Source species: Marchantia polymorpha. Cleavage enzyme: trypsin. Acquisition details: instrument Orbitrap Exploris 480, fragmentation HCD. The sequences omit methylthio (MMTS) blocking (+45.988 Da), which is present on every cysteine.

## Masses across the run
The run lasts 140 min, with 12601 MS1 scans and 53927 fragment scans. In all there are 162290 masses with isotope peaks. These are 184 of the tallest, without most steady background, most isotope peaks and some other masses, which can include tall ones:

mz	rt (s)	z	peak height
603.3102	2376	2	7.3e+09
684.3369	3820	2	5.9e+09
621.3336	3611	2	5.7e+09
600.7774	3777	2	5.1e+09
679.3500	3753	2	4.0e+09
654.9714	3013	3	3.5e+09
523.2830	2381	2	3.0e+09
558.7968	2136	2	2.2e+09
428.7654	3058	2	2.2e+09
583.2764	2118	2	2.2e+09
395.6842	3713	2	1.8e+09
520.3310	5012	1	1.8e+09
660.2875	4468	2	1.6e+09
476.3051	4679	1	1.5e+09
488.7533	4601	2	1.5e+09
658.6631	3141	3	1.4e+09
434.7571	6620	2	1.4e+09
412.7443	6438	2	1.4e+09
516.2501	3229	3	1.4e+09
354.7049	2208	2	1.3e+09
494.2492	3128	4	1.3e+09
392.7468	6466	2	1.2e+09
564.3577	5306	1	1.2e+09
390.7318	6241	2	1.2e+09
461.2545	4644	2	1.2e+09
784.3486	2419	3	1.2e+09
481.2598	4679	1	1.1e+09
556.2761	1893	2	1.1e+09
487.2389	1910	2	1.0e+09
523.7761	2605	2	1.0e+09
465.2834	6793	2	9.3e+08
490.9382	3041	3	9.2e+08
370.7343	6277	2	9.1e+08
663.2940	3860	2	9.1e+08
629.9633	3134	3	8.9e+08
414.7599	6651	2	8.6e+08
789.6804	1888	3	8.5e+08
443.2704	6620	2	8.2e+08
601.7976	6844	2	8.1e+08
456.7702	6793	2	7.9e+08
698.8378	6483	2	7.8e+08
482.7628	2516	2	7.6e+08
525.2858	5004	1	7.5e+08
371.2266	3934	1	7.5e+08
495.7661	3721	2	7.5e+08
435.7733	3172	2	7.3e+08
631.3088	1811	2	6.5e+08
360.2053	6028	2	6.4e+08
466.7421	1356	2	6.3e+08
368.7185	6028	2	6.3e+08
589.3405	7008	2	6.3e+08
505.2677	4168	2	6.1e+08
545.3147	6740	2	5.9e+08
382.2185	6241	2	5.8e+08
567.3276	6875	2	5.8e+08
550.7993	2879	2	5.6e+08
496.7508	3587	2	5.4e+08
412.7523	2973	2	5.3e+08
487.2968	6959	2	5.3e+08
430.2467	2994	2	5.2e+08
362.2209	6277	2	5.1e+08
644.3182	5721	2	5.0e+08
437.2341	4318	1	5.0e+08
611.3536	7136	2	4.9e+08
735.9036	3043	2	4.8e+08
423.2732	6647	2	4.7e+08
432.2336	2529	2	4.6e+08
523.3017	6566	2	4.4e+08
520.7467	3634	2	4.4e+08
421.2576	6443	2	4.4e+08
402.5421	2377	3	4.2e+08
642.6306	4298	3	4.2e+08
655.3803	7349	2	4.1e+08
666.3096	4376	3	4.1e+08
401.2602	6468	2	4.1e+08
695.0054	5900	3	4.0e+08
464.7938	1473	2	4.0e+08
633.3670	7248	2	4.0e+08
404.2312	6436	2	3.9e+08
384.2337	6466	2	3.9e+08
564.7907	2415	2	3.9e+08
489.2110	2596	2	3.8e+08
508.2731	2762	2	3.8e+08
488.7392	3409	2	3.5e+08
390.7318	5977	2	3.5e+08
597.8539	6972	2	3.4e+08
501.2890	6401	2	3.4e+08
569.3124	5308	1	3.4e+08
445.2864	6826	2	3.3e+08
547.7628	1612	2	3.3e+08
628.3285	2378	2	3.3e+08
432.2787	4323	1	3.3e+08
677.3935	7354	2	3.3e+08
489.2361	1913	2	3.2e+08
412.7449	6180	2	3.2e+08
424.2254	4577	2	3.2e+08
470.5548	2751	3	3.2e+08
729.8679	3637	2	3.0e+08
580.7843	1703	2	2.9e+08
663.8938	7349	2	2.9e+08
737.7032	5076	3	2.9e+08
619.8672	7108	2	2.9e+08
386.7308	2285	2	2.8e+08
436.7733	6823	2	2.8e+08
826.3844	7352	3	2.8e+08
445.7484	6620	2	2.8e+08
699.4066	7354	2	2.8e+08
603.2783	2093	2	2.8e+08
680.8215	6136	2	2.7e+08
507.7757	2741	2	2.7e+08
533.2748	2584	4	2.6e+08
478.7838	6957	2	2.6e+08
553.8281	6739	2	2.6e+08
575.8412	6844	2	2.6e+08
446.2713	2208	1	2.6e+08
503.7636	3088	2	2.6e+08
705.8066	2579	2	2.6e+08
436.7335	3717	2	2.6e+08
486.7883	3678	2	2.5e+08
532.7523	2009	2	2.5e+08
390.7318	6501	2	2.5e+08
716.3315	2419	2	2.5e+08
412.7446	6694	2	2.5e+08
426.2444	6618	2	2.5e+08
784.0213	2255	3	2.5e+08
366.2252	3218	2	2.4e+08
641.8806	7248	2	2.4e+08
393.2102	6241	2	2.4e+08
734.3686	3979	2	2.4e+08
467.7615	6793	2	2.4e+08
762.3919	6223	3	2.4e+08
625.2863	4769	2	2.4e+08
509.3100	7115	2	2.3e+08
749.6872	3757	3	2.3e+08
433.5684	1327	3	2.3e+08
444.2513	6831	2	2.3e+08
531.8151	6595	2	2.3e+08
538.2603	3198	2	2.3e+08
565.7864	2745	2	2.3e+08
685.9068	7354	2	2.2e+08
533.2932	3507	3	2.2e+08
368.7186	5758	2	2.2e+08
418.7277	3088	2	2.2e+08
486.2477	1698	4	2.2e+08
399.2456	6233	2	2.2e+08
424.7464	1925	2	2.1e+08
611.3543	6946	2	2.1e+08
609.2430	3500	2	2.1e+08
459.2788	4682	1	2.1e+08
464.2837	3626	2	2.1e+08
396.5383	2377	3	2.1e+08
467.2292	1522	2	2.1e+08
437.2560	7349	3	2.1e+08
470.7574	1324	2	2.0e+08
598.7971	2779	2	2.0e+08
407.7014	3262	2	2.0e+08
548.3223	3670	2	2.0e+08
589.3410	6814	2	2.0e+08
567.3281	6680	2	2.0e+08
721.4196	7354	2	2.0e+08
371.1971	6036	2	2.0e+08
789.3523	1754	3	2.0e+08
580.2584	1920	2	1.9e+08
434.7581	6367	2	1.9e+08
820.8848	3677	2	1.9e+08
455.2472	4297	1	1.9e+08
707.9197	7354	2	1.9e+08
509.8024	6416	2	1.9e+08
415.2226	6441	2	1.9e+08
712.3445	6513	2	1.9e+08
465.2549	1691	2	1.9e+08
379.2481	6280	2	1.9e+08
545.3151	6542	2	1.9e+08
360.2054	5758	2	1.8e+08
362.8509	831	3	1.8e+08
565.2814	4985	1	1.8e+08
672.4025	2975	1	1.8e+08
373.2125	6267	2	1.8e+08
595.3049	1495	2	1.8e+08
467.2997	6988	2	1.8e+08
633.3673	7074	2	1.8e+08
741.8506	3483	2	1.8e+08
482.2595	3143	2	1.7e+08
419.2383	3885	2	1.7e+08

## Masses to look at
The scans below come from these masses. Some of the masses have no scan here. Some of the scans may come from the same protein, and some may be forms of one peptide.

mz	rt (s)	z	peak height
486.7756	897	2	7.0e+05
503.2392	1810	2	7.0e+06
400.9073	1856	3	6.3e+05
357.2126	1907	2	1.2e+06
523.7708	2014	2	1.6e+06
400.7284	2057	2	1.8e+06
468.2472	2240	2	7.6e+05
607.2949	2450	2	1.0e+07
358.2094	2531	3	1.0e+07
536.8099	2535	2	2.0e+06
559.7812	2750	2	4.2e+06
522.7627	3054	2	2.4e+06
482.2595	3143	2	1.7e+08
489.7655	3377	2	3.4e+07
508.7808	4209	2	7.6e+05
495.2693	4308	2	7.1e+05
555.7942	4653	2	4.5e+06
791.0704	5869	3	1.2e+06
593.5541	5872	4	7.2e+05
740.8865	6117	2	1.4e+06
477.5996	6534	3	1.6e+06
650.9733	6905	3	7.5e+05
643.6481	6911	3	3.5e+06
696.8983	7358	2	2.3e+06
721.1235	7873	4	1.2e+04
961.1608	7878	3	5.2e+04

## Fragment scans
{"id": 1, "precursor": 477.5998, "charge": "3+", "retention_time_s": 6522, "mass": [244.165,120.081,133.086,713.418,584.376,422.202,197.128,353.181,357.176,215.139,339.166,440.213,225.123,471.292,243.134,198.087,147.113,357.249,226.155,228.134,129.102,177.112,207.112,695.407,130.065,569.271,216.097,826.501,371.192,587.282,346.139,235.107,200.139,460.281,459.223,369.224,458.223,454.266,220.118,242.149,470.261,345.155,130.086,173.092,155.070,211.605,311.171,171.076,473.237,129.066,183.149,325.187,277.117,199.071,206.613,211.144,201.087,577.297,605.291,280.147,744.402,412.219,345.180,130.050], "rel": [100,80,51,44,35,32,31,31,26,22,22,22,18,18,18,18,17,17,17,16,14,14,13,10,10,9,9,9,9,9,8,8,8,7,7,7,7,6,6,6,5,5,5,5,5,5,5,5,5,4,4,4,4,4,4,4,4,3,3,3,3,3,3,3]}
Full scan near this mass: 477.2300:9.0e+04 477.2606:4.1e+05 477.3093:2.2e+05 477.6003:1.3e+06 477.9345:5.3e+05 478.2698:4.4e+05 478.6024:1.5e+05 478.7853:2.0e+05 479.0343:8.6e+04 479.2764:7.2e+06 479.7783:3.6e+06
Fragment matches: [(120.081, "immonium F"), (129.102, "y1-H2O"), (130.086, "y1-NH3"), (147.113, "y1"), (183.149, "internal-LP-CO"), (198.087, "internal-QS-H2O"), (200.139, "internal-LN-CO"), (207.112, "internal-SF-CO"), (211.144, "internal-LP"), (215.139, "a2"), (216.097, "internal-QS"), (225.123, "b2-H2O"), (226.155, "y2-H2O"), (228.134, "internal-LN"), (235.107, "internal-SF"), (242.149, "internal-LQ"), (243.134, "b2"), (244.165, "y2"), (325.187, "internal-NLP"), (339.166, "internal-ELN-H2O"), (353.181, "b3-H2O"), (357.176, "internal-ELN"), (357.249, "y3"), (371.192, "b3"), (440.213, "b4-H2O"), (454.266, "y4-NH3"), (458.223, "b4"), (470.261, "internal-LELN"), (471.292, "y4"), (577.297, "a5"), (584.376, "y5"), (587.282, "b5-H2O"), (605.291, "b5"), (695.407, "y6-H2O"), (713.418, "y6"), (826.501, "y7")]
Top candidate: ELQSFLELNLPK [99%]
Source protein: Nucleolar protein 56 (AXG93_2415s1090, A0A176VUP9)

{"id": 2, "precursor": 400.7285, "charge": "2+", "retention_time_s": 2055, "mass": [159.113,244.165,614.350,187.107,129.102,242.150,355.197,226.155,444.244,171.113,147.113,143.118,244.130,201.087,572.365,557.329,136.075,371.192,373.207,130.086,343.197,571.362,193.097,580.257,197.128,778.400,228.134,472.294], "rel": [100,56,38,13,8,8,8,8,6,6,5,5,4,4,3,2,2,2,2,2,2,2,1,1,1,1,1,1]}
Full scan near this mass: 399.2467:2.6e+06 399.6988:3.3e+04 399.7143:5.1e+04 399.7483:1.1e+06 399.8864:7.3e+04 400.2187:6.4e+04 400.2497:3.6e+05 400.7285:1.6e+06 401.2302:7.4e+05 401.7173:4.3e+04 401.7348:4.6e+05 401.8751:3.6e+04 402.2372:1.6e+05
Fragment matches: [(129.102, "y1-H2O"), (130.086, "y1-NH3"), (143.118, "internal-GL-CO"), (147.113, "y1"), (159.113, "a2"), (171.113, "internal-GL"), (187.107, "b2"), (201.087, "internal-AE"), (226.155, "y2-H2O"), (242.150, "internal-GLA"), (244.130, "b3"), (244.165, "y2"), (355.197, "y3-H2O"), (371.192, "internal-GLAE"), (373.207, "y3"), (444.244, "y4"), (557.329, "y5"), (614.350, "y6")]
Top candidate: SVGLAEPK [99%]
Source protein: Nucleolar protein 56 (AXG93_2415s1090, A0A176VUP9)

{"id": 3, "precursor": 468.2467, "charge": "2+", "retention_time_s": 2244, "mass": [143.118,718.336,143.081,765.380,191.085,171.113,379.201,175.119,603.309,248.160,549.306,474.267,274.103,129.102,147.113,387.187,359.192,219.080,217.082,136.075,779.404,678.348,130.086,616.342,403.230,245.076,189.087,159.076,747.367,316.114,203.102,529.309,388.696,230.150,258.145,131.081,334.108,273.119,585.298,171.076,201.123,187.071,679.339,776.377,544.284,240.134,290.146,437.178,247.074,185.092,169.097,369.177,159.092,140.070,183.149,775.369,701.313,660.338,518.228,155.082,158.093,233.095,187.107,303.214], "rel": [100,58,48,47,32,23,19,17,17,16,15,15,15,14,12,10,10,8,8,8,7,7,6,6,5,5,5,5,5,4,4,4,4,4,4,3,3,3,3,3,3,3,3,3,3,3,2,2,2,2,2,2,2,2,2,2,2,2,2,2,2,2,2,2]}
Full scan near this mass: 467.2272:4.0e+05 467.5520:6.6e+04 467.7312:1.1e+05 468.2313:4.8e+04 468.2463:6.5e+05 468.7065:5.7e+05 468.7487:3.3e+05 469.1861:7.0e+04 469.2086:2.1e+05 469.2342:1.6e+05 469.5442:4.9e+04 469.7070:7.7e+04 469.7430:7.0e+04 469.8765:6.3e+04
Fragment matches: [(129.102, "y1-H2O"), (130.086, "y1-NH3"), (143.118, "a2"), (147.113, "y1"), (159.076, "internal-EG-CO"), (169.097, "internal-VS-H2O"), (171.113, "b2"), (187.071, "internal-EG"), (187.107, "internal-VS"), (189.087, "internal-SE-CO"), (217.082, "internal-SE"), (230.150, "a3"), (233.095, "internal-MT"), (240.134, "b3-H2O"), (248.160, "y2"), (258.145, "b3"), (274.103, "internal-SEG"), (359.192, "a4"), (369.177, "b4-H2O"), (379.201, "y3"), (387.187, "b4"), (549.306, "y5"), (660.338, "y6-H2O"), (678.348, "y6"), (747.367, "y7-H2O"), (765.380, "y7")]
Top candidate: AVSEGIMTK [99%]
Source protein: Nucleolar protein 56 (AXG93_2415s1090, A0A176VUP9)

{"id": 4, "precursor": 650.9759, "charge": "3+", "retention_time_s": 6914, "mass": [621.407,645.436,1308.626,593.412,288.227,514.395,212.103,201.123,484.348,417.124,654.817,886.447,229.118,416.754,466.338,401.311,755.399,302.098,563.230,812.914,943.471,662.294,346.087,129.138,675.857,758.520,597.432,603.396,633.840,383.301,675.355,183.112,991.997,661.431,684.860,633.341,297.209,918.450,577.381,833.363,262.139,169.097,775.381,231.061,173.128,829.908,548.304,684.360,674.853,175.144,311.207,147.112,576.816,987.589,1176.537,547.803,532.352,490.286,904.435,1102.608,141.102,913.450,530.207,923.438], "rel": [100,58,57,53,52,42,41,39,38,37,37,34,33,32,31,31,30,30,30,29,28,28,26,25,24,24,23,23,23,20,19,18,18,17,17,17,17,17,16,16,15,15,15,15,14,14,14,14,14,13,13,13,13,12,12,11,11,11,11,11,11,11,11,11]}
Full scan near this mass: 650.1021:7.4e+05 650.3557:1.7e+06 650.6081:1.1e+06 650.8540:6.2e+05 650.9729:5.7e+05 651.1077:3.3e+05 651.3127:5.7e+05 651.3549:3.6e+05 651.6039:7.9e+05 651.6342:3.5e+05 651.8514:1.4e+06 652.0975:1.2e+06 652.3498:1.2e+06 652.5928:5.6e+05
Fragment matches: nothing assigned
Top candidate: none found

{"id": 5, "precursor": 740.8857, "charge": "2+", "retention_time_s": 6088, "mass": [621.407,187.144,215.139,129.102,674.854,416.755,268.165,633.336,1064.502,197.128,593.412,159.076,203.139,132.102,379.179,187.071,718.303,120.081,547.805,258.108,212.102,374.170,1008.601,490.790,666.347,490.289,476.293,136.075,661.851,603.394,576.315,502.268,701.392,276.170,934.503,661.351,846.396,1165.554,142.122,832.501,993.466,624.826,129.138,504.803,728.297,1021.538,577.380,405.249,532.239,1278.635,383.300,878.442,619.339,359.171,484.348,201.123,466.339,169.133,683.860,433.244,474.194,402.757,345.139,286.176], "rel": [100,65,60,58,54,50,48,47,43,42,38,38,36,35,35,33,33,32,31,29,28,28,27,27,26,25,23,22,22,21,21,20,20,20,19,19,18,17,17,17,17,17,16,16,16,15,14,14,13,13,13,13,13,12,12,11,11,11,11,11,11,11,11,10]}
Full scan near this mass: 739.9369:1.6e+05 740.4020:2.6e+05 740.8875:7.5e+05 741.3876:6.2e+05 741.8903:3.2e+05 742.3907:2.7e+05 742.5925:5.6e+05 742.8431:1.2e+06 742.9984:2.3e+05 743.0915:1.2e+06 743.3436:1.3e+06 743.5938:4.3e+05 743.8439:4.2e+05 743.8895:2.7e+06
Fragment matches: [(120.081, "immonium F"), (132.102, "y1"), (187.144, "a2"), (197.128, "b2-H2O"), (203.139, "y2"), (215.139, "b2"), (258.108, "internal-AAD"), (268.165, "b3-H2O"), (286.176, "b3"), (345.139, "internal-SAAD"), (374.170, "internal-PFE"), (405.249, "a4"), (433.244, "b4"), (502.268, "b9-H2O++"), (532.239, "internal-PFESA"), (934.503, "b8"), (1021.538, "b9"), (1278.635, "b12")]
Top candidate: LTAFKPFESAADAL [99%]
Source protein: Nucleolar protein 56 (AXG93_2415s1090, A0A176VUP9)

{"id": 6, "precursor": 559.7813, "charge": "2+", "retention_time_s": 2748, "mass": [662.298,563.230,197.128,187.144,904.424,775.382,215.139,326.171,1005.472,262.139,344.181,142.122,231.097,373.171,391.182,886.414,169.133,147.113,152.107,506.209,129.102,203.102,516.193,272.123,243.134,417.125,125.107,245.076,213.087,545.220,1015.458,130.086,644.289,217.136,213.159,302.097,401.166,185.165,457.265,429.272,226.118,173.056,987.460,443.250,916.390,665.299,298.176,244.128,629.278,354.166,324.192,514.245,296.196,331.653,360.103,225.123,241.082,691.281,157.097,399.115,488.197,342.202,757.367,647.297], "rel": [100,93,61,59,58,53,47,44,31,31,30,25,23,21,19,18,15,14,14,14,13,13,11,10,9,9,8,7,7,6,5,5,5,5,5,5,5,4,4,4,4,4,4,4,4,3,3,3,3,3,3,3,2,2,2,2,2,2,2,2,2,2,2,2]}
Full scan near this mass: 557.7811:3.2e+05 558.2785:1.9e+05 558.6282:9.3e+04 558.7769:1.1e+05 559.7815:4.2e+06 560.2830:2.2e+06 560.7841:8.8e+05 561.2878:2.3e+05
Fragment matches: [(129.102, "y1-H2O"), (130.086, "y1-NH3"), (147.113, "y1"), (157.097, "internal-VG"), (173.056, "internal-GD"), (185.165, "internal-IV-CO"), (187.144, "a2"), (197.128, "b2-H2O"), (203.102, "internal-TE-CO"), (213.087, "internal-TE-H2O"), (213.159, "internal-IV"), (215.139, "b2"), (225.123, "internal-EI-H2O"), (231.097, "internal-TE"), (243.134, "internal-EI"), (244.128, "y2-H2O"), (245.076, "internal-DE"), (262.139, "y2"), (272.123, "internal-VGD"), (302.097, "internal-GDE"), (324.192, "internal-EIV-H2O"), (326.171, "b3-H2O"), (331.653, "y6++"), (342.202, "internal-EIV"), (344.181, "b3"), (360.103, "internal-DED"), (373.171, "y3-H2O"), (391.182, "y3"), (401.166, "internal-VGDE"), (417.125, "internal-GDED"), (429.272, "a4"), (443.250, "internal-TEIV"), (457.265, "b4"), (488.197, "y4-H2O"), (506.209, "y4"), (545.220, "y5-H2O"), (563.230, "y5"), (644.289, "y6-H2O"), (662.298, "y6"), (757.367, "y7-H2O"), (775.382, "y7"), (886.414, "y8-H2O"), (904.424, "y8"), (987.460, "y9-H2O"), (1005.472, "y9")]
Top candidate: LTEIVGDEDK [99%]
Source protein: Nucleolar protein 56 (AXG93_2415s1090, A0A176VUP9)

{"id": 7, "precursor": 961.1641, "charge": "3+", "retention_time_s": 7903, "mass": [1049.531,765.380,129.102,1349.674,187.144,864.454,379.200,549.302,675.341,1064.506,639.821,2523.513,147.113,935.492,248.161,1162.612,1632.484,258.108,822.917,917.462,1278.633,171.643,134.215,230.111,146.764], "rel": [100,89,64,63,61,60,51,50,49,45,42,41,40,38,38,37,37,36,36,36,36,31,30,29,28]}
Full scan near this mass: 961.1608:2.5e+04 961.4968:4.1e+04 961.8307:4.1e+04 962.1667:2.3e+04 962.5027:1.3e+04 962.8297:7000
Relative to scan 3, the neutral mass is about 1945.99 Da heavier. The peaks in common include scan 3's y1, y2, y3, y5 and y7.
Fragment matches: [(129.102, "y1-H2O"), (147.113, "y1"), (187.144, "a2"), (230.111, "internal-SAA"), (248.161, "y2"), (258.108, "internal-EQ"), (379.200, "y3"), (549.302, "y5"), (639.821, "b12++"), (675.341, "b13++"), (765.380, "y7"), (864.454, "y8"), (935.492, "y9"), (1049.531, "y10"), (1162.612, "y11"), (1278.633, "b12"), (1349.674, "b13")]
Top candidate: LTAFKPFESAADALEQINAVSEGIMTK [90%]
Source protein: Nucleolar protein 56 (AXG93_2415s1090, A0A176VUP9)

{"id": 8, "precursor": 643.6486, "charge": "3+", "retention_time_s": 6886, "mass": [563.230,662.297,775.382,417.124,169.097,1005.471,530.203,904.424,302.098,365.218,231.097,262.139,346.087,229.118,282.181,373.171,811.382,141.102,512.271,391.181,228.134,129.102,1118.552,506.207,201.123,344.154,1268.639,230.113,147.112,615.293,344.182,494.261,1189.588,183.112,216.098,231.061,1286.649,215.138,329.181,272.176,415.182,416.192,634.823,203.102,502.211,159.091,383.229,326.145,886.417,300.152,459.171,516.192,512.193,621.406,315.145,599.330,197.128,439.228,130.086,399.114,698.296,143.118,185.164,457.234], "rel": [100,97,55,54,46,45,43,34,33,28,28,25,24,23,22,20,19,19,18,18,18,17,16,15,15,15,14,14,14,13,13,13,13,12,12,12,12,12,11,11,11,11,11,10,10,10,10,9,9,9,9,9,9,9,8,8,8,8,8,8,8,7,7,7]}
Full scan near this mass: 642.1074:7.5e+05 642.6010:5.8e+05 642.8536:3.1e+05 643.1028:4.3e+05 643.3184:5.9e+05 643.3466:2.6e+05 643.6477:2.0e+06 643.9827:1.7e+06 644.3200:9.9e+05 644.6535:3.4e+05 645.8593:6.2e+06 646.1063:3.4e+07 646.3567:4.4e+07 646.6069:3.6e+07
Relative to scan 6, this peptide measures about 810.38 Da heavier. The peaks in common include that scan's y2, y3, y4, y5, y6, y7, y8 and y9.
Fragment matches: [(129.102, "y1-H2O"), (130.086, "y1-NH3"), (141.102, "internal-PA-CO"), (147.112, "y1"), (169.097, "internal-PA"), (197.128, "internal-LT-H2O"), (201.123, "a2"), (203.102, "internal-TE-CO"), (215.138, "internal-LT"), (229.118, "b2"), (231.061, "internal-DD"), (231.097, "internal-TE"), (262.139, "y2"), (282.181, "internal-AIP"), (300.152, "internal-DAI"), (302.098, "internal-DDA"), (344.182, "internal-LTE"), (346.087, "internal-DDD"), (373.171, "y3-H2O"), (383.229, "internal-PALT"), (391.181, "y3"), (415.182, "internal-DDAI"), (417.124, "internal-DDDA"), (459.171, "b4"), (502.211, "a5"), (506.207, "y4"), (512.193, "b5-H2O"), (512.271, "internal-PALTE"), (530.203, "b5"), (563.230, "y5"), (634.823, "y12-H2O++"), (662.297, "y6"), (775.382, "y7"), (811.382, "b8"), (886.417, "y8-H2O"), (904.424, "y8"), (1005.471, "y9"), (1118.552, "y10"), (1189.588, "y11"), (1268.639, "y12-H2O"), (1286.649, "y12")]
Top candidate: LDDDAIPALTEIVGDEDK [99%]
Source protein: Nucleolar protein 56 (AXG93_2415s1090, A0A176VUP9)

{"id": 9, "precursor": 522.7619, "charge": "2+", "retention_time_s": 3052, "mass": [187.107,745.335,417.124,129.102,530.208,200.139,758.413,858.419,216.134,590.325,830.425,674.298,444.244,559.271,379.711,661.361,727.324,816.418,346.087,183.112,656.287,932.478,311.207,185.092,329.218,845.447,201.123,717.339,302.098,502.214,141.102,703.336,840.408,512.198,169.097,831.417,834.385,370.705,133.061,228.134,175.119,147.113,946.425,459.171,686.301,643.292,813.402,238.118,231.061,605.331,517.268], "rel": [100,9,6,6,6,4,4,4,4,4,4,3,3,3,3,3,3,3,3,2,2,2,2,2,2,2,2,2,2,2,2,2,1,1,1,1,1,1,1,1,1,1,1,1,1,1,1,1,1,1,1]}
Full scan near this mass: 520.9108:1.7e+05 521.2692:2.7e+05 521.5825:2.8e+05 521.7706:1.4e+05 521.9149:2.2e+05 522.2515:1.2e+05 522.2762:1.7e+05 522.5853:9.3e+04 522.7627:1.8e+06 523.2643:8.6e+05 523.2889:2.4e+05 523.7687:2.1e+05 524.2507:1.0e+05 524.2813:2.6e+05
Fragment matches: [(169.097, "y2-H2O"), (187.107, "y2"), (216.134, "b2"), (231.061, "internal-DD"), (302.098, "internal-DDA"), (311.207, "b3-H2O"), (329.218, "b3"), (346.087, "internal-DDD"), (417.124, "internal-DDDA"), (444.244, "b4"), (459.171, "internal-LDDD"), (559.271, "b5"), (656.287, "b6-H2O"), (674.298, "b6"), (717.339, "a7"), (727.324, "b7-H2O"), (745.335, "b7"), (830.425, "a8"), (840.408, "b8-H2O"), (858.419, "b8")]
Top candidate: SKLDDDAIPA [99%]
Source protein: Nucleolar protein 56 (AXG93_2415s1090, A0A176VUP9)

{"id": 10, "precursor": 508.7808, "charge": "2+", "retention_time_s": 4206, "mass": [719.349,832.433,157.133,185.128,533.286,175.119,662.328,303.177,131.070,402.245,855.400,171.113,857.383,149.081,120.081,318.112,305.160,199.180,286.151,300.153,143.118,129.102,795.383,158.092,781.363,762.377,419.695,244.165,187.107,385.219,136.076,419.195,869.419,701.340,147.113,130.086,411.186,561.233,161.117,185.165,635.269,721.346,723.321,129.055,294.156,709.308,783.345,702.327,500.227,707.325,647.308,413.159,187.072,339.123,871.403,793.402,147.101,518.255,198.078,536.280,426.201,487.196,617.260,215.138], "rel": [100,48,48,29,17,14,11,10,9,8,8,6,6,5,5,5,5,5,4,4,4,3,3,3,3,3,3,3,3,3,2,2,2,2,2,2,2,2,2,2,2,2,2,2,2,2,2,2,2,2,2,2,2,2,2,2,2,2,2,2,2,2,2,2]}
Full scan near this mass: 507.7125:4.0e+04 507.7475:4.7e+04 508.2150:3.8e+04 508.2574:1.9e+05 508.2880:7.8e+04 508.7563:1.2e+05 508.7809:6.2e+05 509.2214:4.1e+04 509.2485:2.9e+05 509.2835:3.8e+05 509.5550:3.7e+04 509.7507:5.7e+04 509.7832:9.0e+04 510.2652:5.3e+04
Fragment matches: [(143.118, "internal-IG-CO"), (157.133, "a2"), (158.092, "y1-NH3"), (171.113, "internal-IG"), (175.119, "y1"), (185.128, "b2"), (187.072, "internal-GE"), (286.151, "y3-NH3"), (300.153, "internal-IGE"), (303.177, "y3"), (318.112, "internal-GEM"), (385.219, "y4-NH3"), (402.245, "y4"), (533.286, "y5"), (662.328, "y6"), (701.340, "y7-H2O"), (702.327, "y7-NH3"), (719.349, "y7"), (832.433, "y8")]
Top candidate: ALIGEMVGAR [99%]
Source protein: Nucleolar protein 56 (AXG93_2415s1090, A0A176VUP9)

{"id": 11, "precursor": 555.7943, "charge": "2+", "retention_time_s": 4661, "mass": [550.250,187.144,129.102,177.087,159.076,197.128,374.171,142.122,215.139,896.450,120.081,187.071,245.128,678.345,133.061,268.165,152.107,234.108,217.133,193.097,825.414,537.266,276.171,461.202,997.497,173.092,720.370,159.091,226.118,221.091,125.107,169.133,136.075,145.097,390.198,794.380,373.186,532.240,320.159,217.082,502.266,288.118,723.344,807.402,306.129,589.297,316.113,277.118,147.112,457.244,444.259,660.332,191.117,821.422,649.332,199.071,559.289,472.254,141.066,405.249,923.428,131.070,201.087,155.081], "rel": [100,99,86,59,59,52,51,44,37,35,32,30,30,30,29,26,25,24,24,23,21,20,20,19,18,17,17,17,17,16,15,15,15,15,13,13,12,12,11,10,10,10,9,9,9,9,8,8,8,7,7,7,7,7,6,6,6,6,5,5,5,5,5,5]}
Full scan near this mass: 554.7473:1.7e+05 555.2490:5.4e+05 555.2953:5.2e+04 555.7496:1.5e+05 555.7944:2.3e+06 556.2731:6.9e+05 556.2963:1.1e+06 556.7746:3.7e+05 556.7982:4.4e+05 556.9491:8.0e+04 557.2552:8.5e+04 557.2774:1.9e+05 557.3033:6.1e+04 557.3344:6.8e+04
Fragment matches: [(120.081, "immonium F"), (145.097, "internal-TA-CO"), (155.081, "internal-TA-H2O"), (159.076, "y2-H2O"), (173.092, "internal-TA"), (177.087, "y2"), (187.144, "a2"), (197.128, "b2-H2O"), (199.071, "internal-ES-H2O"), (215.139, "b2"), (217.082, "internal-ES"), (217.133, "internal-PF-CO"), (245.128, "internal-PF"), (268.165, "b3-H2O"), (276.171, "internal-FK"), (277.118, "internal-FE"), (288.118, "y3-H2O"), (306.129, "y3"), (320.159, "internal-TAF"), (374.171, "internal-PFE"), (444.259, "internal-AFKP"), (461.202, "internal-PFES"), (502.266, "b9-H2O++"), (532.240, "y5-H2O"), (550.250, "y5"), (660.332, "y6-H2O"), (678.345, "y6"), (807.402, "y7-H2O"), (825.414, "y7"), (896.450, "y8"), (997.497, "y9")]
Top candidate: LTAFKPFESA [99%]
Source protein: Nucleolar protein 56 (AXG93_2415s1090, A0A176VUP9)

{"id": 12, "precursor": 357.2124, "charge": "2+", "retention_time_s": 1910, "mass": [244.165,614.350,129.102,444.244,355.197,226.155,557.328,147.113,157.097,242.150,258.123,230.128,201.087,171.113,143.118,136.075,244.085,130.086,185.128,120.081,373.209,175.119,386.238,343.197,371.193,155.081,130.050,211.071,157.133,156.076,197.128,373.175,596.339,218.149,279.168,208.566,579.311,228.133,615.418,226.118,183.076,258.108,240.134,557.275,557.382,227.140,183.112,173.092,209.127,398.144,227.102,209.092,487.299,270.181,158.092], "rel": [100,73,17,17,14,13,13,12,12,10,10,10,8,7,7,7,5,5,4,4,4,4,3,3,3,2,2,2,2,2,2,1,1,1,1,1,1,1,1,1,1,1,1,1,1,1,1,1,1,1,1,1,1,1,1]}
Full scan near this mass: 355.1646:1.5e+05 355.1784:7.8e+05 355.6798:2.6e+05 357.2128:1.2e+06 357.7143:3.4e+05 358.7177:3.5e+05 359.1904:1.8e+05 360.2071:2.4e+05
Relative to scan 2, this peptide measures about 87.03 Da lighter. Shared peaks include that scan's y1, y2, y3, y4, y5 and y6. Moved by the same mass: scan 2's b3 to 157.097 (b2 here).
Fragment matches: [(129.102, "a2"), (130.086, "y1-NH3"), (143.118, "internal-GL-CO"), (147.113, "y1"), (157.097, "b2"), (157.133, "internal-LA-CO"), (171.113, "internal-GL"), (173.092, "internal-AE-CO"), (183.076, "internal-AE-H2O"), (185.128, "internal-LA"), (201.087, "internal-AE"), (209.092, "internal-EP-H2O"), (226.155, "y2-H2O"), (227.102, "internal-EP"), (227.140, "y2-NH3"), (242.150, "internal-GLA"), (244.165, "y2"), (270.181, "b3"), (279.168, "y5++"), (355.197, "y3-H2O"), (371.193, "internal-GLAE"), (373.209, "y3"), (444.244, "y4"), (557.328, "y5"), (596.339, "y6-H2O"), (614.350, "y6")]
Top candidate: VGLAEPK [99%]
Source protein: Nucleolar protein 56 (AXG93_2415s1090, A0A176VUP9)

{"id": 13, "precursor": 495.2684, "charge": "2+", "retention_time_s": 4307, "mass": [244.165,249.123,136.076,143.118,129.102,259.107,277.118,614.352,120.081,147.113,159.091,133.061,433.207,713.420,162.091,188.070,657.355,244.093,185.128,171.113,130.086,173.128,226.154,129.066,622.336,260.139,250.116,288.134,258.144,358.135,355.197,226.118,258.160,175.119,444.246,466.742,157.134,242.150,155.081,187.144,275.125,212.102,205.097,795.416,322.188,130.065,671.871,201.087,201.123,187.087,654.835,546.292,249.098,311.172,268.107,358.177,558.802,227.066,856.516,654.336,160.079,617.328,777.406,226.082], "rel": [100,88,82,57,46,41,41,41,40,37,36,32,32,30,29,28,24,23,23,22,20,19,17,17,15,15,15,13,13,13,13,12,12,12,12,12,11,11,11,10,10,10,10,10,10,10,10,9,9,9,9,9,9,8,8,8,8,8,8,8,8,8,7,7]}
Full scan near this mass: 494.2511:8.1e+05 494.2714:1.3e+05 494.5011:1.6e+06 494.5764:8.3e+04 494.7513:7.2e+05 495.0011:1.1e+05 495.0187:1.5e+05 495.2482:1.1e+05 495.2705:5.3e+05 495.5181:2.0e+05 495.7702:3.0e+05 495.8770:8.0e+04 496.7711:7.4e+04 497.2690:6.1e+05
Against scan 2, this peptide measures about 189.08 Da heavier. The peaks in common include that scan's y1, y2, y4 and y6. Moved by the same mass: that scan's b3 to 433.207 (b4 here).
Fragment matches: [(129.102, "y1-H2O"), (130.086, "y1-NH3"), (136.076, "immonium Y"), (143.118, "internal-GL-CO"), (147.113, "y1"), (157.134, "internal-LA-CO"), (162.091, "a1"), (171.113, "internal-GL"), (185.128, "internal-LA"), (201.087, "internal-AE"), (226.154, "y2-H2O"), (242.150, "internal-GLA"), (244.165, "y2"), (249.123, "a2"), (259.107, "b2-H2O"), (277.118, "b2"), (355.197, "y3-H2O"), (358.177, "b3-H2O"), (433.207, "b4"), (444.246, "y4"), (546.292, "b5"), (614.352, "y6"), (617.328, "b6"), (713.420, "y7")]
Top candidate: [+26.0157]-YSVGLAEPK [90%]
Source protein: Nucleolar protein 56 (AXG93_2415s1090, A0A176VUP9)

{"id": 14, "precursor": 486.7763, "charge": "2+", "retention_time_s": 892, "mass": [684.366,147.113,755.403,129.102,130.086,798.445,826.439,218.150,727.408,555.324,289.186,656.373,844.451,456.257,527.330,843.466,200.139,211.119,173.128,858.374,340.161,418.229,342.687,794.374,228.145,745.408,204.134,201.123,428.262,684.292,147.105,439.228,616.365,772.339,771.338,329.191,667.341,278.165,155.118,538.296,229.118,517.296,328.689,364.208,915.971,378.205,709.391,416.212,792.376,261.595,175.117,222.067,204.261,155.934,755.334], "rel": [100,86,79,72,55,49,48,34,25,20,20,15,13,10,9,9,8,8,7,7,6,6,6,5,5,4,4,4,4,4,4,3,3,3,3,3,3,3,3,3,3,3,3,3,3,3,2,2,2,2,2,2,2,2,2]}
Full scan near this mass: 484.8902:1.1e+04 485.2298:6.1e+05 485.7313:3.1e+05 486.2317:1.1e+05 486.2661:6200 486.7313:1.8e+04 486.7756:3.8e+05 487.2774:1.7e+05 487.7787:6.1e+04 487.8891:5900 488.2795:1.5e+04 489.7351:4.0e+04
Fragment matches: [(129.102, "y1-H2O"), (130.086, "y1-NH3"), (147.113, "y1"), (200.139, "y2-H2O"), (201.123, "y2-NH3"), (211.119, "b2-NH3"), (218.150, "y2"), (228.145, "b2"), (229.118, "internal-EV"), (278.165, "b5++"), (289.186, "y3"), (329.191, "a3"), (340.161, "b3-NH3"), (342.687, "b6++"), (378.205, "b7++"), (418.229, "y4"), (428.262, "a4"), (439.228, "b4-NH3"), (456.257, "b4"), (517.296, "y5"), (527.330, "a5"), (538.296, "b5-NH3"), (555.324, "b5"), (616.365, "y6"), (656.373, "a6"), (667.341, "b6-NH3"), (684.366, "b6"), (727.408, "a7"), (745.408, "y7"), (755.403, "b7"), (798.445, "a8"), (826.439, "b8")]
Top candidate: AREVVEAAK [99%]
Source protein: Nucleolar protein 56 (AXG93_2415s1090, A0A176VUP9)

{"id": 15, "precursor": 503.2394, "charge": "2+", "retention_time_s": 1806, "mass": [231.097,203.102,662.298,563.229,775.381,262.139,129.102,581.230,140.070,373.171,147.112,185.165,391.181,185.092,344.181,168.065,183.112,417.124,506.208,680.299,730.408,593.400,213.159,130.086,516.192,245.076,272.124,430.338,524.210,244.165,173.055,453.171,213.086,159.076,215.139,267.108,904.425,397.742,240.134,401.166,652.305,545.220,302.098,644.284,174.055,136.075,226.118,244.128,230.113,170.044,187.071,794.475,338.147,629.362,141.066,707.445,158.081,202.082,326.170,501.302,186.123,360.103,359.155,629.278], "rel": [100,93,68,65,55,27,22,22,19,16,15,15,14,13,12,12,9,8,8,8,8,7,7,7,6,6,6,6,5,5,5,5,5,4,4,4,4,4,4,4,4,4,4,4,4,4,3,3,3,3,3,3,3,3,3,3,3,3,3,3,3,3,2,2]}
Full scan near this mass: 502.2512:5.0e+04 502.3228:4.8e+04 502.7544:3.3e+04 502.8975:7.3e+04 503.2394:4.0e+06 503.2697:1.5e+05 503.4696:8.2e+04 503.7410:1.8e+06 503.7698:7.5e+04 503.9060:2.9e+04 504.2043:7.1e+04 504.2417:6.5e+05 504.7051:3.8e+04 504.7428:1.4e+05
Relative to scan 6, the neutral mass is about 113.08 Da lighter. Shared peaks include that scan's y1, y2, y3, y4, y5, y6, y7 and y8. Shifted by that mass: that scan's b3 to 231.097 (b2 here), b4 to 344.181 (b3 here).
Fragment matches: [(129.102, "y1-H2O"), (130.086, "y1-NH3"), (147.112, "y1"), (173.055, "internal-GD"), (185.165, "internal-IV-CO"), (203.102, "a2"), (213.086, "b2-H2O"), (213.159, "internal-IV"), (231.097, "b2"), (244.128, "y2-H2O"), (245.076, "internal-DE"), (262.139, "y2"), (272.124, "internal-VGD"), (302.098, "internal-GDE"), (326.170, "b3-H2O"), (344.181, "b3"), (360.103, "internal-DED"), (373.171, "y3-H2O"), (391.181, "y3"), (401.166, "internal-VGDE"), (417.124, "internal-GDED"), (506.208, "y4"), (545.220, "y5-H2O"), (563.229, "y5"), (644.284, "y6-H2O"), (662.298, "y6"), (775.381, "y7"), (904.425, "y8")]
Top candidate: TEIVGDEDK [99%]
Source protein: Nucleolar protein 56 (AXG93_2415s1090, A0A176VUP9)

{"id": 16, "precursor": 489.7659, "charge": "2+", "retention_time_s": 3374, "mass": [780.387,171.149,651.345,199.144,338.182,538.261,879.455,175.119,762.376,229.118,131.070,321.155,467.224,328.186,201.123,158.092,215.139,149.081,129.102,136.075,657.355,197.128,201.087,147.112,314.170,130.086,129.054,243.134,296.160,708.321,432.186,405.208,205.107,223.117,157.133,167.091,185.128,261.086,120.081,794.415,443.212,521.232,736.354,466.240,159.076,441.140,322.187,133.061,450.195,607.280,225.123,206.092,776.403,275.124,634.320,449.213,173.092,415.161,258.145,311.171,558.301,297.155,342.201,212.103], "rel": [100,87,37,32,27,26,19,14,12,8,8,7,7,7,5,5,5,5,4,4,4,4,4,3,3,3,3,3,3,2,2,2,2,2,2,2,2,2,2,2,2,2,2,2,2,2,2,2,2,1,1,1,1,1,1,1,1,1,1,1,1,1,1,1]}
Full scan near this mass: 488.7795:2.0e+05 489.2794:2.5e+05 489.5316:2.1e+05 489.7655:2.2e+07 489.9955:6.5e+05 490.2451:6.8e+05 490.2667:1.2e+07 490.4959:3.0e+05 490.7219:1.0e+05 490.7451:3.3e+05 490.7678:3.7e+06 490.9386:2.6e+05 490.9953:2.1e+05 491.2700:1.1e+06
Fragment matches: [(136.075, "immonium Y"), (157.133, "internal-LA-CO"), (158.092, "y1-NH3"), (171.149, "a2"), (173.092, "internal-AE-CO"), (175.119, "y1"), (185.128, "internal-LA"), (199.144, "b2"), (201.087, "internal-AE"), (201.123, "internal-VE-CO"), (215.139, "internal-EL-CO"), (225.123, "internal-EL-H2O"), (229.118, "internal-VE"), (243.134, "internal-EL"), (296.160, "internal-ELA-H2O"), (314.170, "internal-ELA"), (321.155, "y2-NH3"), (328.186, "b3"), (338.182, "y2"), (342.201, "internal-VEL"), (443.212, "internal-ELAE"), (449.213, "y3-H2O"), (450.195, "y3-NH3"), (467.224, "y3"), (521.232, "y4-NH3"), (538.261, "y4"), (634.320, "y5-NH3"), (651.345, "y5"), (762.376, "y6-H2O"), (780.387, "y6"), (879.455, "y7")]
Top candidate: VVELAEYR [99%]
Source protein: Nucleolar protein 56 (AXG93_2415s1090, A0A176VUP9)

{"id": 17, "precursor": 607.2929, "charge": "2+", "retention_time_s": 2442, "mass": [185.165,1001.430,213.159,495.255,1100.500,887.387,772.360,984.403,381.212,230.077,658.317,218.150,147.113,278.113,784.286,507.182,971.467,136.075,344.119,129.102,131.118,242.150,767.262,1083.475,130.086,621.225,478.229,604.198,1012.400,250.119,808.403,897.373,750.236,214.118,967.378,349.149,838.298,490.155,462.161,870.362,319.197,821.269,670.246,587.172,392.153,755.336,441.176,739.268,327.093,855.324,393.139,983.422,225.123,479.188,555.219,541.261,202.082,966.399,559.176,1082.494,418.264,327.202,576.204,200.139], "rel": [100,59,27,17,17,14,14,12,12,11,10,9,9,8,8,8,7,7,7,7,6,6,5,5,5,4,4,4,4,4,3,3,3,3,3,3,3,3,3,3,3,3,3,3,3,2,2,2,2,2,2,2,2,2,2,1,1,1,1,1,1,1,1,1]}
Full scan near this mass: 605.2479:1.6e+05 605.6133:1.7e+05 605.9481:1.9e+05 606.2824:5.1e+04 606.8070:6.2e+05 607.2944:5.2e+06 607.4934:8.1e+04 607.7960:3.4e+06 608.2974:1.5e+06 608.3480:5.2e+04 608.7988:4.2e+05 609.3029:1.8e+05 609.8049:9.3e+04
Fragment matches: [(129.102, "y1-H2O"), (130.086, "y1-NH3"), (136.075, "immonium Y"), (147.113, "y1"), (185.165, "a2"), (200.139, "y2-H2O"), (202.082, "internal-ND-CO"), (213.159, "b2"), (214.118, "internal-VN"), (218.150, "y2"), (230.077, "internal-ND"), (250.119, "internal-NY-CO"), (278.113, "internal-NY"), (327.202, "b3"), (344.119, "internal-NDN"), (349.149, "internal-NYA"), (381.212, "y3"), (392.153, "internal-NYN"), (393.139, "internal-DNY"), (441.176, "internal-YNY"), (478.229, "y4-NH3"), (495.255, "y4"), (507.182, "internal-NDNY"), (555.219, "internal-NYNY"), (658.317, "y5"), (755.336, "y6-NH3"), (772.360, "y6"), (870.362, "y7-NH3"), (887.387, "y7"), (983.422, "y8-H2O"), (984.403, "y8-NH3"), (1001.430, "y8"), (1082.494, "y9-H2O"), (1083.475, "y9-NH3"), (1100.500, "y9")]
Top candidate: IVNDNYNYAK [99%]
Source protein: Nucleolar protein 56 (AXG93_2415s1090, A0A176VUP9)

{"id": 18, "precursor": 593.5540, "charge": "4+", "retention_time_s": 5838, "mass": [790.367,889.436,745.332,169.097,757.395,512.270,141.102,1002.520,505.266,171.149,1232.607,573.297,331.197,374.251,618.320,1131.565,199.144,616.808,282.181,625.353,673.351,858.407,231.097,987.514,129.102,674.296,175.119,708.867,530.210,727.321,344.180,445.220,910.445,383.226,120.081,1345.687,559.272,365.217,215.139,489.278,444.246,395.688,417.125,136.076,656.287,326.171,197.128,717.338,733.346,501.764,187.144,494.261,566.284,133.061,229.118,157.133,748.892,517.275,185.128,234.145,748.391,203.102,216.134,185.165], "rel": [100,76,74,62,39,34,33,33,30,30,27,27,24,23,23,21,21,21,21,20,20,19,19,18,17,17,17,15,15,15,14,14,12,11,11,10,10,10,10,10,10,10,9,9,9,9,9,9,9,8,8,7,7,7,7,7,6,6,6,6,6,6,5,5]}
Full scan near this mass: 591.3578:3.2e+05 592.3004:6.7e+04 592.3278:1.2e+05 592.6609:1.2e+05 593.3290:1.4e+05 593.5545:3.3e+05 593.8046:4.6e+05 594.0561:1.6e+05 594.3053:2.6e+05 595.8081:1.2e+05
Relative to scan 9, the neutral mass is about 1326.68 Da heavier. Shared peaks include that scan's b2, b4, b5, b6 and b7.
Fragment matches: [(141.102, "internal-PA-CO"), (157.133, "internal-AI-CO"), (169.097, "internal-PA"), (175.119, "y1"), (185.128, "internal-AI"), (187.144, "internal-LT-CO"), (197.128, "internal-LT-H2O"), (203.102, "internal-TE-CO"), (215.139, "internal-LT"), (216.134, "b2"), (229.118, "internal-LD"), (231.097, "internal-TE"), (282.181, "internal-AIP"), (326.171, "internal-LTE-H2O"), (344.180, "internal-LTE"), (374.251, "y3"), (383.226, "internal-PALT"), (395.688, "y7++"), (417.125, "internal-DDDA"), (444.246, "b4"), (445.220, "y8++"), (489.278, "y4"), (501.764, "y9++"), (505.266, "y14+++"), (512.270, "internal-PALTE"), (559.272, "b5"), (566.284, "y10++"), (616.808, "y11++"), (618.320, "y5"), (625.353, "internal-PALTEI"), (656.287, "b6-H2O"), (673.351, "y12++"), (674.296, "b6"), (708.867, "y13++"), (717.338, "a7"), (727.321, "b7-H2O"), (733.346, "y6"), (745.332, "b7"), (748.391, "y14-H2O++"), (748.892, "y14-H2O++ iso1"), (757.395, "y14++"), (790.367, "y7"), (889.436, "y8"), (1002.520, "y9"), (1131.565, "y10"), (1232.607, "y11"), (1345.687, "y12")]
Top candidate: SKLDDDAIPALTEIVGDEDKAR [99%]
Source protein: Nucleolar protein 56 (AXG93_2415s1090, A0A176VUP9)

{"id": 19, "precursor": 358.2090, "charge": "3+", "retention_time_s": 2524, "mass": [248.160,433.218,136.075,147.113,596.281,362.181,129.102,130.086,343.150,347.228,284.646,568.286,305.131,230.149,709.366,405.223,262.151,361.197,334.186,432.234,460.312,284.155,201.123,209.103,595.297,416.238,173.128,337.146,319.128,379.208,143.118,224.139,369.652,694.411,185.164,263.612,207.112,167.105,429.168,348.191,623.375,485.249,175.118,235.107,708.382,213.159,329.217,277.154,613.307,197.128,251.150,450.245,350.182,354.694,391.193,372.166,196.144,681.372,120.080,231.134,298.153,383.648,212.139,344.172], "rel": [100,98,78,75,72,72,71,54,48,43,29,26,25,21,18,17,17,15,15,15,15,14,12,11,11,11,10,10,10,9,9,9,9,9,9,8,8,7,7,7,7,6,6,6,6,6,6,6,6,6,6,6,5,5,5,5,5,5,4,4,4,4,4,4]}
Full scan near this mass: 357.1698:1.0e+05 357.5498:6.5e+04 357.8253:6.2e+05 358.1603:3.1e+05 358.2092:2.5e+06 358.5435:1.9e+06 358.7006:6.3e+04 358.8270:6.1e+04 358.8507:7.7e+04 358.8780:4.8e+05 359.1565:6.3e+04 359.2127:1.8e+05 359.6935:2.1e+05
Fragment matches: [(129.102, "y1-H2O"), (130.086, "y1-NH3"), (136.075, "immonium Y"), (147.113, "y1"), (173.128, "internal-VT-CO"), (185.164, "internal-LV-CO"), (201.123, "internal-VT"), (207.112, "internal-AY-CO"), (209.103, "internal-HA"), (213.159, "internal-LV"), (224.139, "b2-H2O"), (230.149, "y2-H2O"), (231.134, "y2-NH3"), (235.107, "internal-AY"), (248.160, "y2"), (251.150, "internal-LH"), (277.154, "internal-YL"), (298.153, "b5-H2O++"), (329.217, "y3-H2O"), (347.228, "y3"), (348.191, "internal-AYL"), (354.694, "b6-H2O++"), (361.197, "b3-H2O"), (362.181, "b3-NH3"), (372.166, "internal-HAY"), (379.208, "b3"), (416.238, "y7++"), (432.234, "b4-H2O"), (433.218, "b4-NH3"), (450.245, "b4"), (460.312, "y4"), (485.249, "internal-LHAY"), (595.297, "b5-H2O"), (596.281, "b5-NH3"), (613.307, "b5"), (623.375, "y5"), (694.411, "y6"), (708.382, "b6-H2O"), (709.366, "b6-NH3")]
Top candidate: QLHAYLVTK [99%]
Source protein: Nucleolar protein 56 (AXG93_2415s1090, A0A176VUP9)

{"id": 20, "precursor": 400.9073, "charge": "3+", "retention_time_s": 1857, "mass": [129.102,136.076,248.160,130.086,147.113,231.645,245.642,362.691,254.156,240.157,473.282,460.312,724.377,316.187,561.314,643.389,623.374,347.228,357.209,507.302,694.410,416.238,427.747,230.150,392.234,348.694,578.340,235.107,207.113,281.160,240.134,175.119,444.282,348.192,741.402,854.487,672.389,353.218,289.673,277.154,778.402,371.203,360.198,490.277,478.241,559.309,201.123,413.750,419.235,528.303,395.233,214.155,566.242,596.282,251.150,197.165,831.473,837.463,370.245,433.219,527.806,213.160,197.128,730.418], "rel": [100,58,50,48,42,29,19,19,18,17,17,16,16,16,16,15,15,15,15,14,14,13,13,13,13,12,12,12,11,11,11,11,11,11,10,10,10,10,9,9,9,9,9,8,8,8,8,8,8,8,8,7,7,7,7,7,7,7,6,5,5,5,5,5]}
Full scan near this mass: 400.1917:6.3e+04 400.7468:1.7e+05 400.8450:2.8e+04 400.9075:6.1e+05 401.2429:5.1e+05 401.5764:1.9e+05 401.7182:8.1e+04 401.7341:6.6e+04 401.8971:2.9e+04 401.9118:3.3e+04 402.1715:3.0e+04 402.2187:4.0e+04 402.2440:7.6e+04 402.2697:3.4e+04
Against scan 19, the neutral mass is about 128.09 Da heavier. Shared peaks include scan 19's y1, y2, y3, y4, y5, y6 and y7++. Shifted by that mass: scan 19's b3 to 507.302 (b4 here), b4 to 578.340 (b5 here), b5 to 741.402 (b6 here).
Fragment matches: [(129.102, "y1-H2O"), (130.086, "y1-NH3"), (136.076, "immonium Y"), (147.113, "y1"), (201.123, "internal-VT"), (207.113, "internal-AY-CO"), (213.160, "internal-LV"), (230.150, "y2-H2O"), (235.107, "internal-AY"), (240.134, "b2-NH3"), (245.642, "b4-NH3++"), (248.160, "y2"), (251.150, "internal-LH"), (254.156, "b4++"), (277.154, "internal-YL"), (281.160, "b5-NH3++"), (289.673, "b5++"), (347.228, "y3"), (348.192, "internal-AYL"), (353.218, "b3-NH3"), (362.691, "b6-NH3++"), (370.245, "b3"), (371.203, "b6++"), (395.233, "parent-NH3+++"), (416.238, "y7++"), (419.235, "b7-NH3++"), (427.747, "b7++"), (460.312, "y4"), (490.277, "b4-NH3"), (507.302, "b4"), (527.806, "b9++"), (561.314, "b5-NH3"), (578.340, "b5"), (623.374, "y5"), (694.410, "y6"), (724.377, "b6-NH3"), (741.402, "b6"), (831.473, "y7"), (837.463, "b7-NH3"), (854.487, "b7")]
Top candidate: KQLHAYLVTK [99%]
Source protein: Nucleolar protein 56 (AXG93_2415s1090, A0A176VUP9)

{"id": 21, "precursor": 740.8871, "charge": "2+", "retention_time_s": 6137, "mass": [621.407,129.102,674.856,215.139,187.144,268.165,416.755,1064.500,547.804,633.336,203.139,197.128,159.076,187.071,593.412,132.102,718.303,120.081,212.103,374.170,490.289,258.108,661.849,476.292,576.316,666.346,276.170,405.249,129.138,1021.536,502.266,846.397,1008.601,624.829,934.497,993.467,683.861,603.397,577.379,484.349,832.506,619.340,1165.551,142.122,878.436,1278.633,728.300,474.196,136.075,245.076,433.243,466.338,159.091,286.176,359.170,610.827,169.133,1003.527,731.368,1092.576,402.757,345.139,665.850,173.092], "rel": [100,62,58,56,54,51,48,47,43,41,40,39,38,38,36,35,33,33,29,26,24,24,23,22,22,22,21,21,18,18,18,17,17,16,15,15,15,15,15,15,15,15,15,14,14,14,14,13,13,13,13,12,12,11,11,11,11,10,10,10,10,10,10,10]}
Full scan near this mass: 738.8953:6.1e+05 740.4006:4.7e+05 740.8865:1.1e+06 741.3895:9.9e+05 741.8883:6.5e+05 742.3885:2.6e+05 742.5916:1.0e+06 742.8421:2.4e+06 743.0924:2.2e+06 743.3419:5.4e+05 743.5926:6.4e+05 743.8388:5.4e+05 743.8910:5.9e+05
Same precursor as scan 5. Shared peaks include scan 5's b2, b3, b4, b8, b9, b12, y1 and y2.
Fragment matches: [(120.081, "immonium F"), (132.102, "y1"), (187.144, "a2"), (197.128, "b2-H2O"), (203.139, "y2"), (215.139, "b2"), (258.108, "internal-AAD"), (268.165, "b3-H2O"), (286.176, "b3"), (345.139, "internal-SAAD"), (374.170, "internal-PFE"), (405.249, "a4"), (433.243, "b4"), (502.266, "b9-H2O++"), (934.497, "b8"), (1003.527, "b9-H2O"), (1021.536, "b9"), (1092.576, "b10"), (1278.633, "b12")]
Top candidate: LTAFKPFESAADAL [99%]
Source protein: Nucleolar protein 56 (AXG93_2415s1090, A0A176VUP9)

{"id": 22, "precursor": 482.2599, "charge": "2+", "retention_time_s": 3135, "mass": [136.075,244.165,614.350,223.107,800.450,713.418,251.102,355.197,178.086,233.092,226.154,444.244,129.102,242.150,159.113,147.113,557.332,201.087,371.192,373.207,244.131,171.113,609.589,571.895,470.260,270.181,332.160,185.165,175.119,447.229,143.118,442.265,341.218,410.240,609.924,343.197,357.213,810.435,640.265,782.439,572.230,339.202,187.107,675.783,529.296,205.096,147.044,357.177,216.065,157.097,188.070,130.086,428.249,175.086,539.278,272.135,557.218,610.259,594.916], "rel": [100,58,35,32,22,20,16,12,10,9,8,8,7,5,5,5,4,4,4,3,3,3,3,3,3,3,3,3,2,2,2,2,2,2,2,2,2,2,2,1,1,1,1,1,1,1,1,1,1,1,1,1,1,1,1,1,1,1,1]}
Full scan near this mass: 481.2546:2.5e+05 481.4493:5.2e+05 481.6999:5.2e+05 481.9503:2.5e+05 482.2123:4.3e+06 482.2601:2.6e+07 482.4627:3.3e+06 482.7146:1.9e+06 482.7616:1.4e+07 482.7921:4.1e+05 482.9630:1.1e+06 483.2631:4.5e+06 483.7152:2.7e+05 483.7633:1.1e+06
Against scan 13, this peptide measures about 26.02 Da lighter. Recurring here: that scan's y1, y2, y4, y6 and y7. Moved by the same mass: that scan's b2 to 251.102.
Fragment matches: [(129.102, "y1-H2O"), (130.086, "y1-NH3"), (136.075, "immonium Y"), (143.118, "internal-GL-CO"), (147.113, "y1"), (157.097, "internal-VG"), (159.113, "internal-SV-CO"), (171.113, "internal-GL"), (187.107, "internal-SV"), (201.087, "internal-AE"), (223.107, "a2"), (226.154, "y2-H2O"), (233.092, "b2-H2O"), (242.150, "internal-GLA"), (244.131, "internal-SVG"), (244.165, "y2"), (251.102, "b2"), (270.181, "internal-VGL"), (332.160, "b3-H2O"), (341.218, "internal-VGLA"), (355.197, "y3-H2O"), (357.213, "y7++"), (371.192, "internal-GLAE"), (373.207, "y3"), (444.244, "y4"), (557.332, "y5"), (614.350, "y6"), (713.418, "y7"), (782.439, "y8-H2O"), (800.450, "y8")]
Top candidate: YSVGLAEPK [99%]
Source protein: Nucleolar protein 56 (AXG93_2415s1090, A0A176VUP9)

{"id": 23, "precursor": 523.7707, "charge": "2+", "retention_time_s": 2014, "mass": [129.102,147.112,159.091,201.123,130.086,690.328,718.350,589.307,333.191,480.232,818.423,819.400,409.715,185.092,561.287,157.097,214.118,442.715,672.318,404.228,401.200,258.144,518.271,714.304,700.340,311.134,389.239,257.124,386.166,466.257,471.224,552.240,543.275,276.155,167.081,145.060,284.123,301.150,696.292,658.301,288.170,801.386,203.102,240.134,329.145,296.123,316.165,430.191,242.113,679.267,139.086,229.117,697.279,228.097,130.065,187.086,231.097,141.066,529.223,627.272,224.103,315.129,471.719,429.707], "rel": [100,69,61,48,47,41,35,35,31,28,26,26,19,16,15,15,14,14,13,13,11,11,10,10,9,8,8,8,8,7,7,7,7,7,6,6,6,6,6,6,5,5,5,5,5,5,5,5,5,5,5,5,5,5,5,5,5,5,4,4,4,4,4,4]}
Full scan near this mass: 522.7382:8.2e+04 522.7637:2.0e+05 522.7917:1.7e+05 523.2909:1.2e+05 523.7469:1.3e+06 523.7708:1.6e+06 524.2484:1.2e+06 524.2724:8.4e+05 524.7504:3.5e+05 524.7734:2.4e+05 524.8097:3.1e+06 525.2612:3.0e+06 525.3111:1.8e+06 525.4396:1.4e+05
Fragment matches: [(129.102, "y1-H2O"), (130.086, "y1-NH3"), (147.112, "y1"), (201.123, "a2"), (229.117, "b2"), (258.144, "y2-H2O"), (276.155, "y2"), (389.239, "y3"), (401.200, "y7-NH3++"), (409.715, "y7++"), (430.191, "internal-KEGD"), (466.257, "y8++"), (543.275, "b5"), (561.287, "y5"), (658.301, "b6"), (672.318, "y6-H2O"), (690.328, "y6"), (818.423, "y7")]
Top candidate: DLKEGDLEK [99%]
Source protein: Nucleolar protein 56 (AXG93_2415s1090, A0A176VUP9)

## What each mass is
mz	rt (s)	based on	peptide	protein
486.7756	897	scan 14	AREVVEAAK	Nucleolar protein 56 (A0A176VUP9)
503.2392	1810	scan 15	TEIVGDEDK	Nucleolar protein 56 (A0A176VUP9)
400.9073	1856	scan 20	KQLHAYLVTK	Nucleolar protein 56 (A0A176VUP9)
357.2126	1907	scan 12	VGLAEPK	Nucleolar protein 56 (A0A176VUP9)
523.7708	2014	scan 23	DLKEGDLEK	Nucleolar protein 56 (A0A176VUP9)
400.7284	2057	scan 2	SVGLAEPK	Nucleolar protein 56 (A0A176VUP9)
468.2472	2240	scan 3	AVSEGIMTK	Nucleolar protein 56 (A0A176VUP9)
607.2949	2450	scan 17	IVNDNYNYAK	Nucleolar protein 56 (A0A176VUP9)
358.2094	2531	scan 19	QLHAYLVTK	Nucleolar protein 56 (A0A176VUP9)
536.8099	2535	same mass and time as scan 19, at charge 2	QLHAYLVTK	Nucleolar protein 56 (A0A176VUP9)
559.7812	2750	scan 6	LTEIVGDEDK	Nucleolar protein 56 (A0A176VUP9)
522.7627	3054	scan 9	SKLDDDAIPA	Nucleolar protein 56 (A0A176VUP9)
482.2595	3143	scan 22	YSVGLAEPK	Nucleolar protein 56 (A0A176VUP9)
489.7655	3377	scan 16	VVELAEYR	Nucleolar protein 56 (A0A176VUP9)
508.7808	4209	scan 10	ALIGEMVGAR	Nucleolar protein 56 (A0A176VUP9)
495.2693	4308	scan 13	[+26.0157]-YSVGLAEPK	Nucleolar protein 56 (A0A176VUP9)
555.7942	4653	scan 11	LTAFKPFESA	Nucleolar protein 56 (A0A176VUP9)
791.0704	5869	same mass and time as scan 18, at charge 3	SKLDDDAIPALTEIVGDEDKAR	Nucleolar protein 56 (A0A176VUP9)
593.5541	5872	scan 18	SKLDDDAIPALTEIVGDEDKAR	Nucleolar protein 56 (A0A176VUP9)
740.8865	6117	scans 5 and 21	LTAFKPFESAADAL	Nucleolar protein 56 (A0A176VUP9)
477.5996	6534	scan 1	ELQSFLELNLPK	Nucleolar protein 56 (A0A176VUP9)
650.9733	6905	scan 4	unknown	-
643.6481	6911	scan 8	LDDDAIPALTEIVGDEDK	Nucleolar protein 56 (A0A176VUP9)
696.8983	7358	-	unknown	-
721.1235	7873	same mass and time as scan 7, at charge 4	LTAFKPFESAADALEQINAVSEGIMTK	Nucleolar protein 56 (A0A176VUP9)
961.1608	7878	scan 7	LTAFKPFESAADALEQINAVSEGIMTK	Nucleolar protein 56 (A0A176VUP9)

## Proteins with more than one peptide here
- Scans 1, 2, 3, 5, 6, 7, 8, 9, 10, 11, 12, 13, 14, 15, 16, 17, 18, 19, 20, 21, 22 and 23: 20 peptides of Nucleolar protein 56 (AXG93_2415s1090, A0A176VUP9). These scans cover residues 91-129, 138-146, 182-190, 250-259, 268-296, 318-335 and 345-354 of its 618 residues.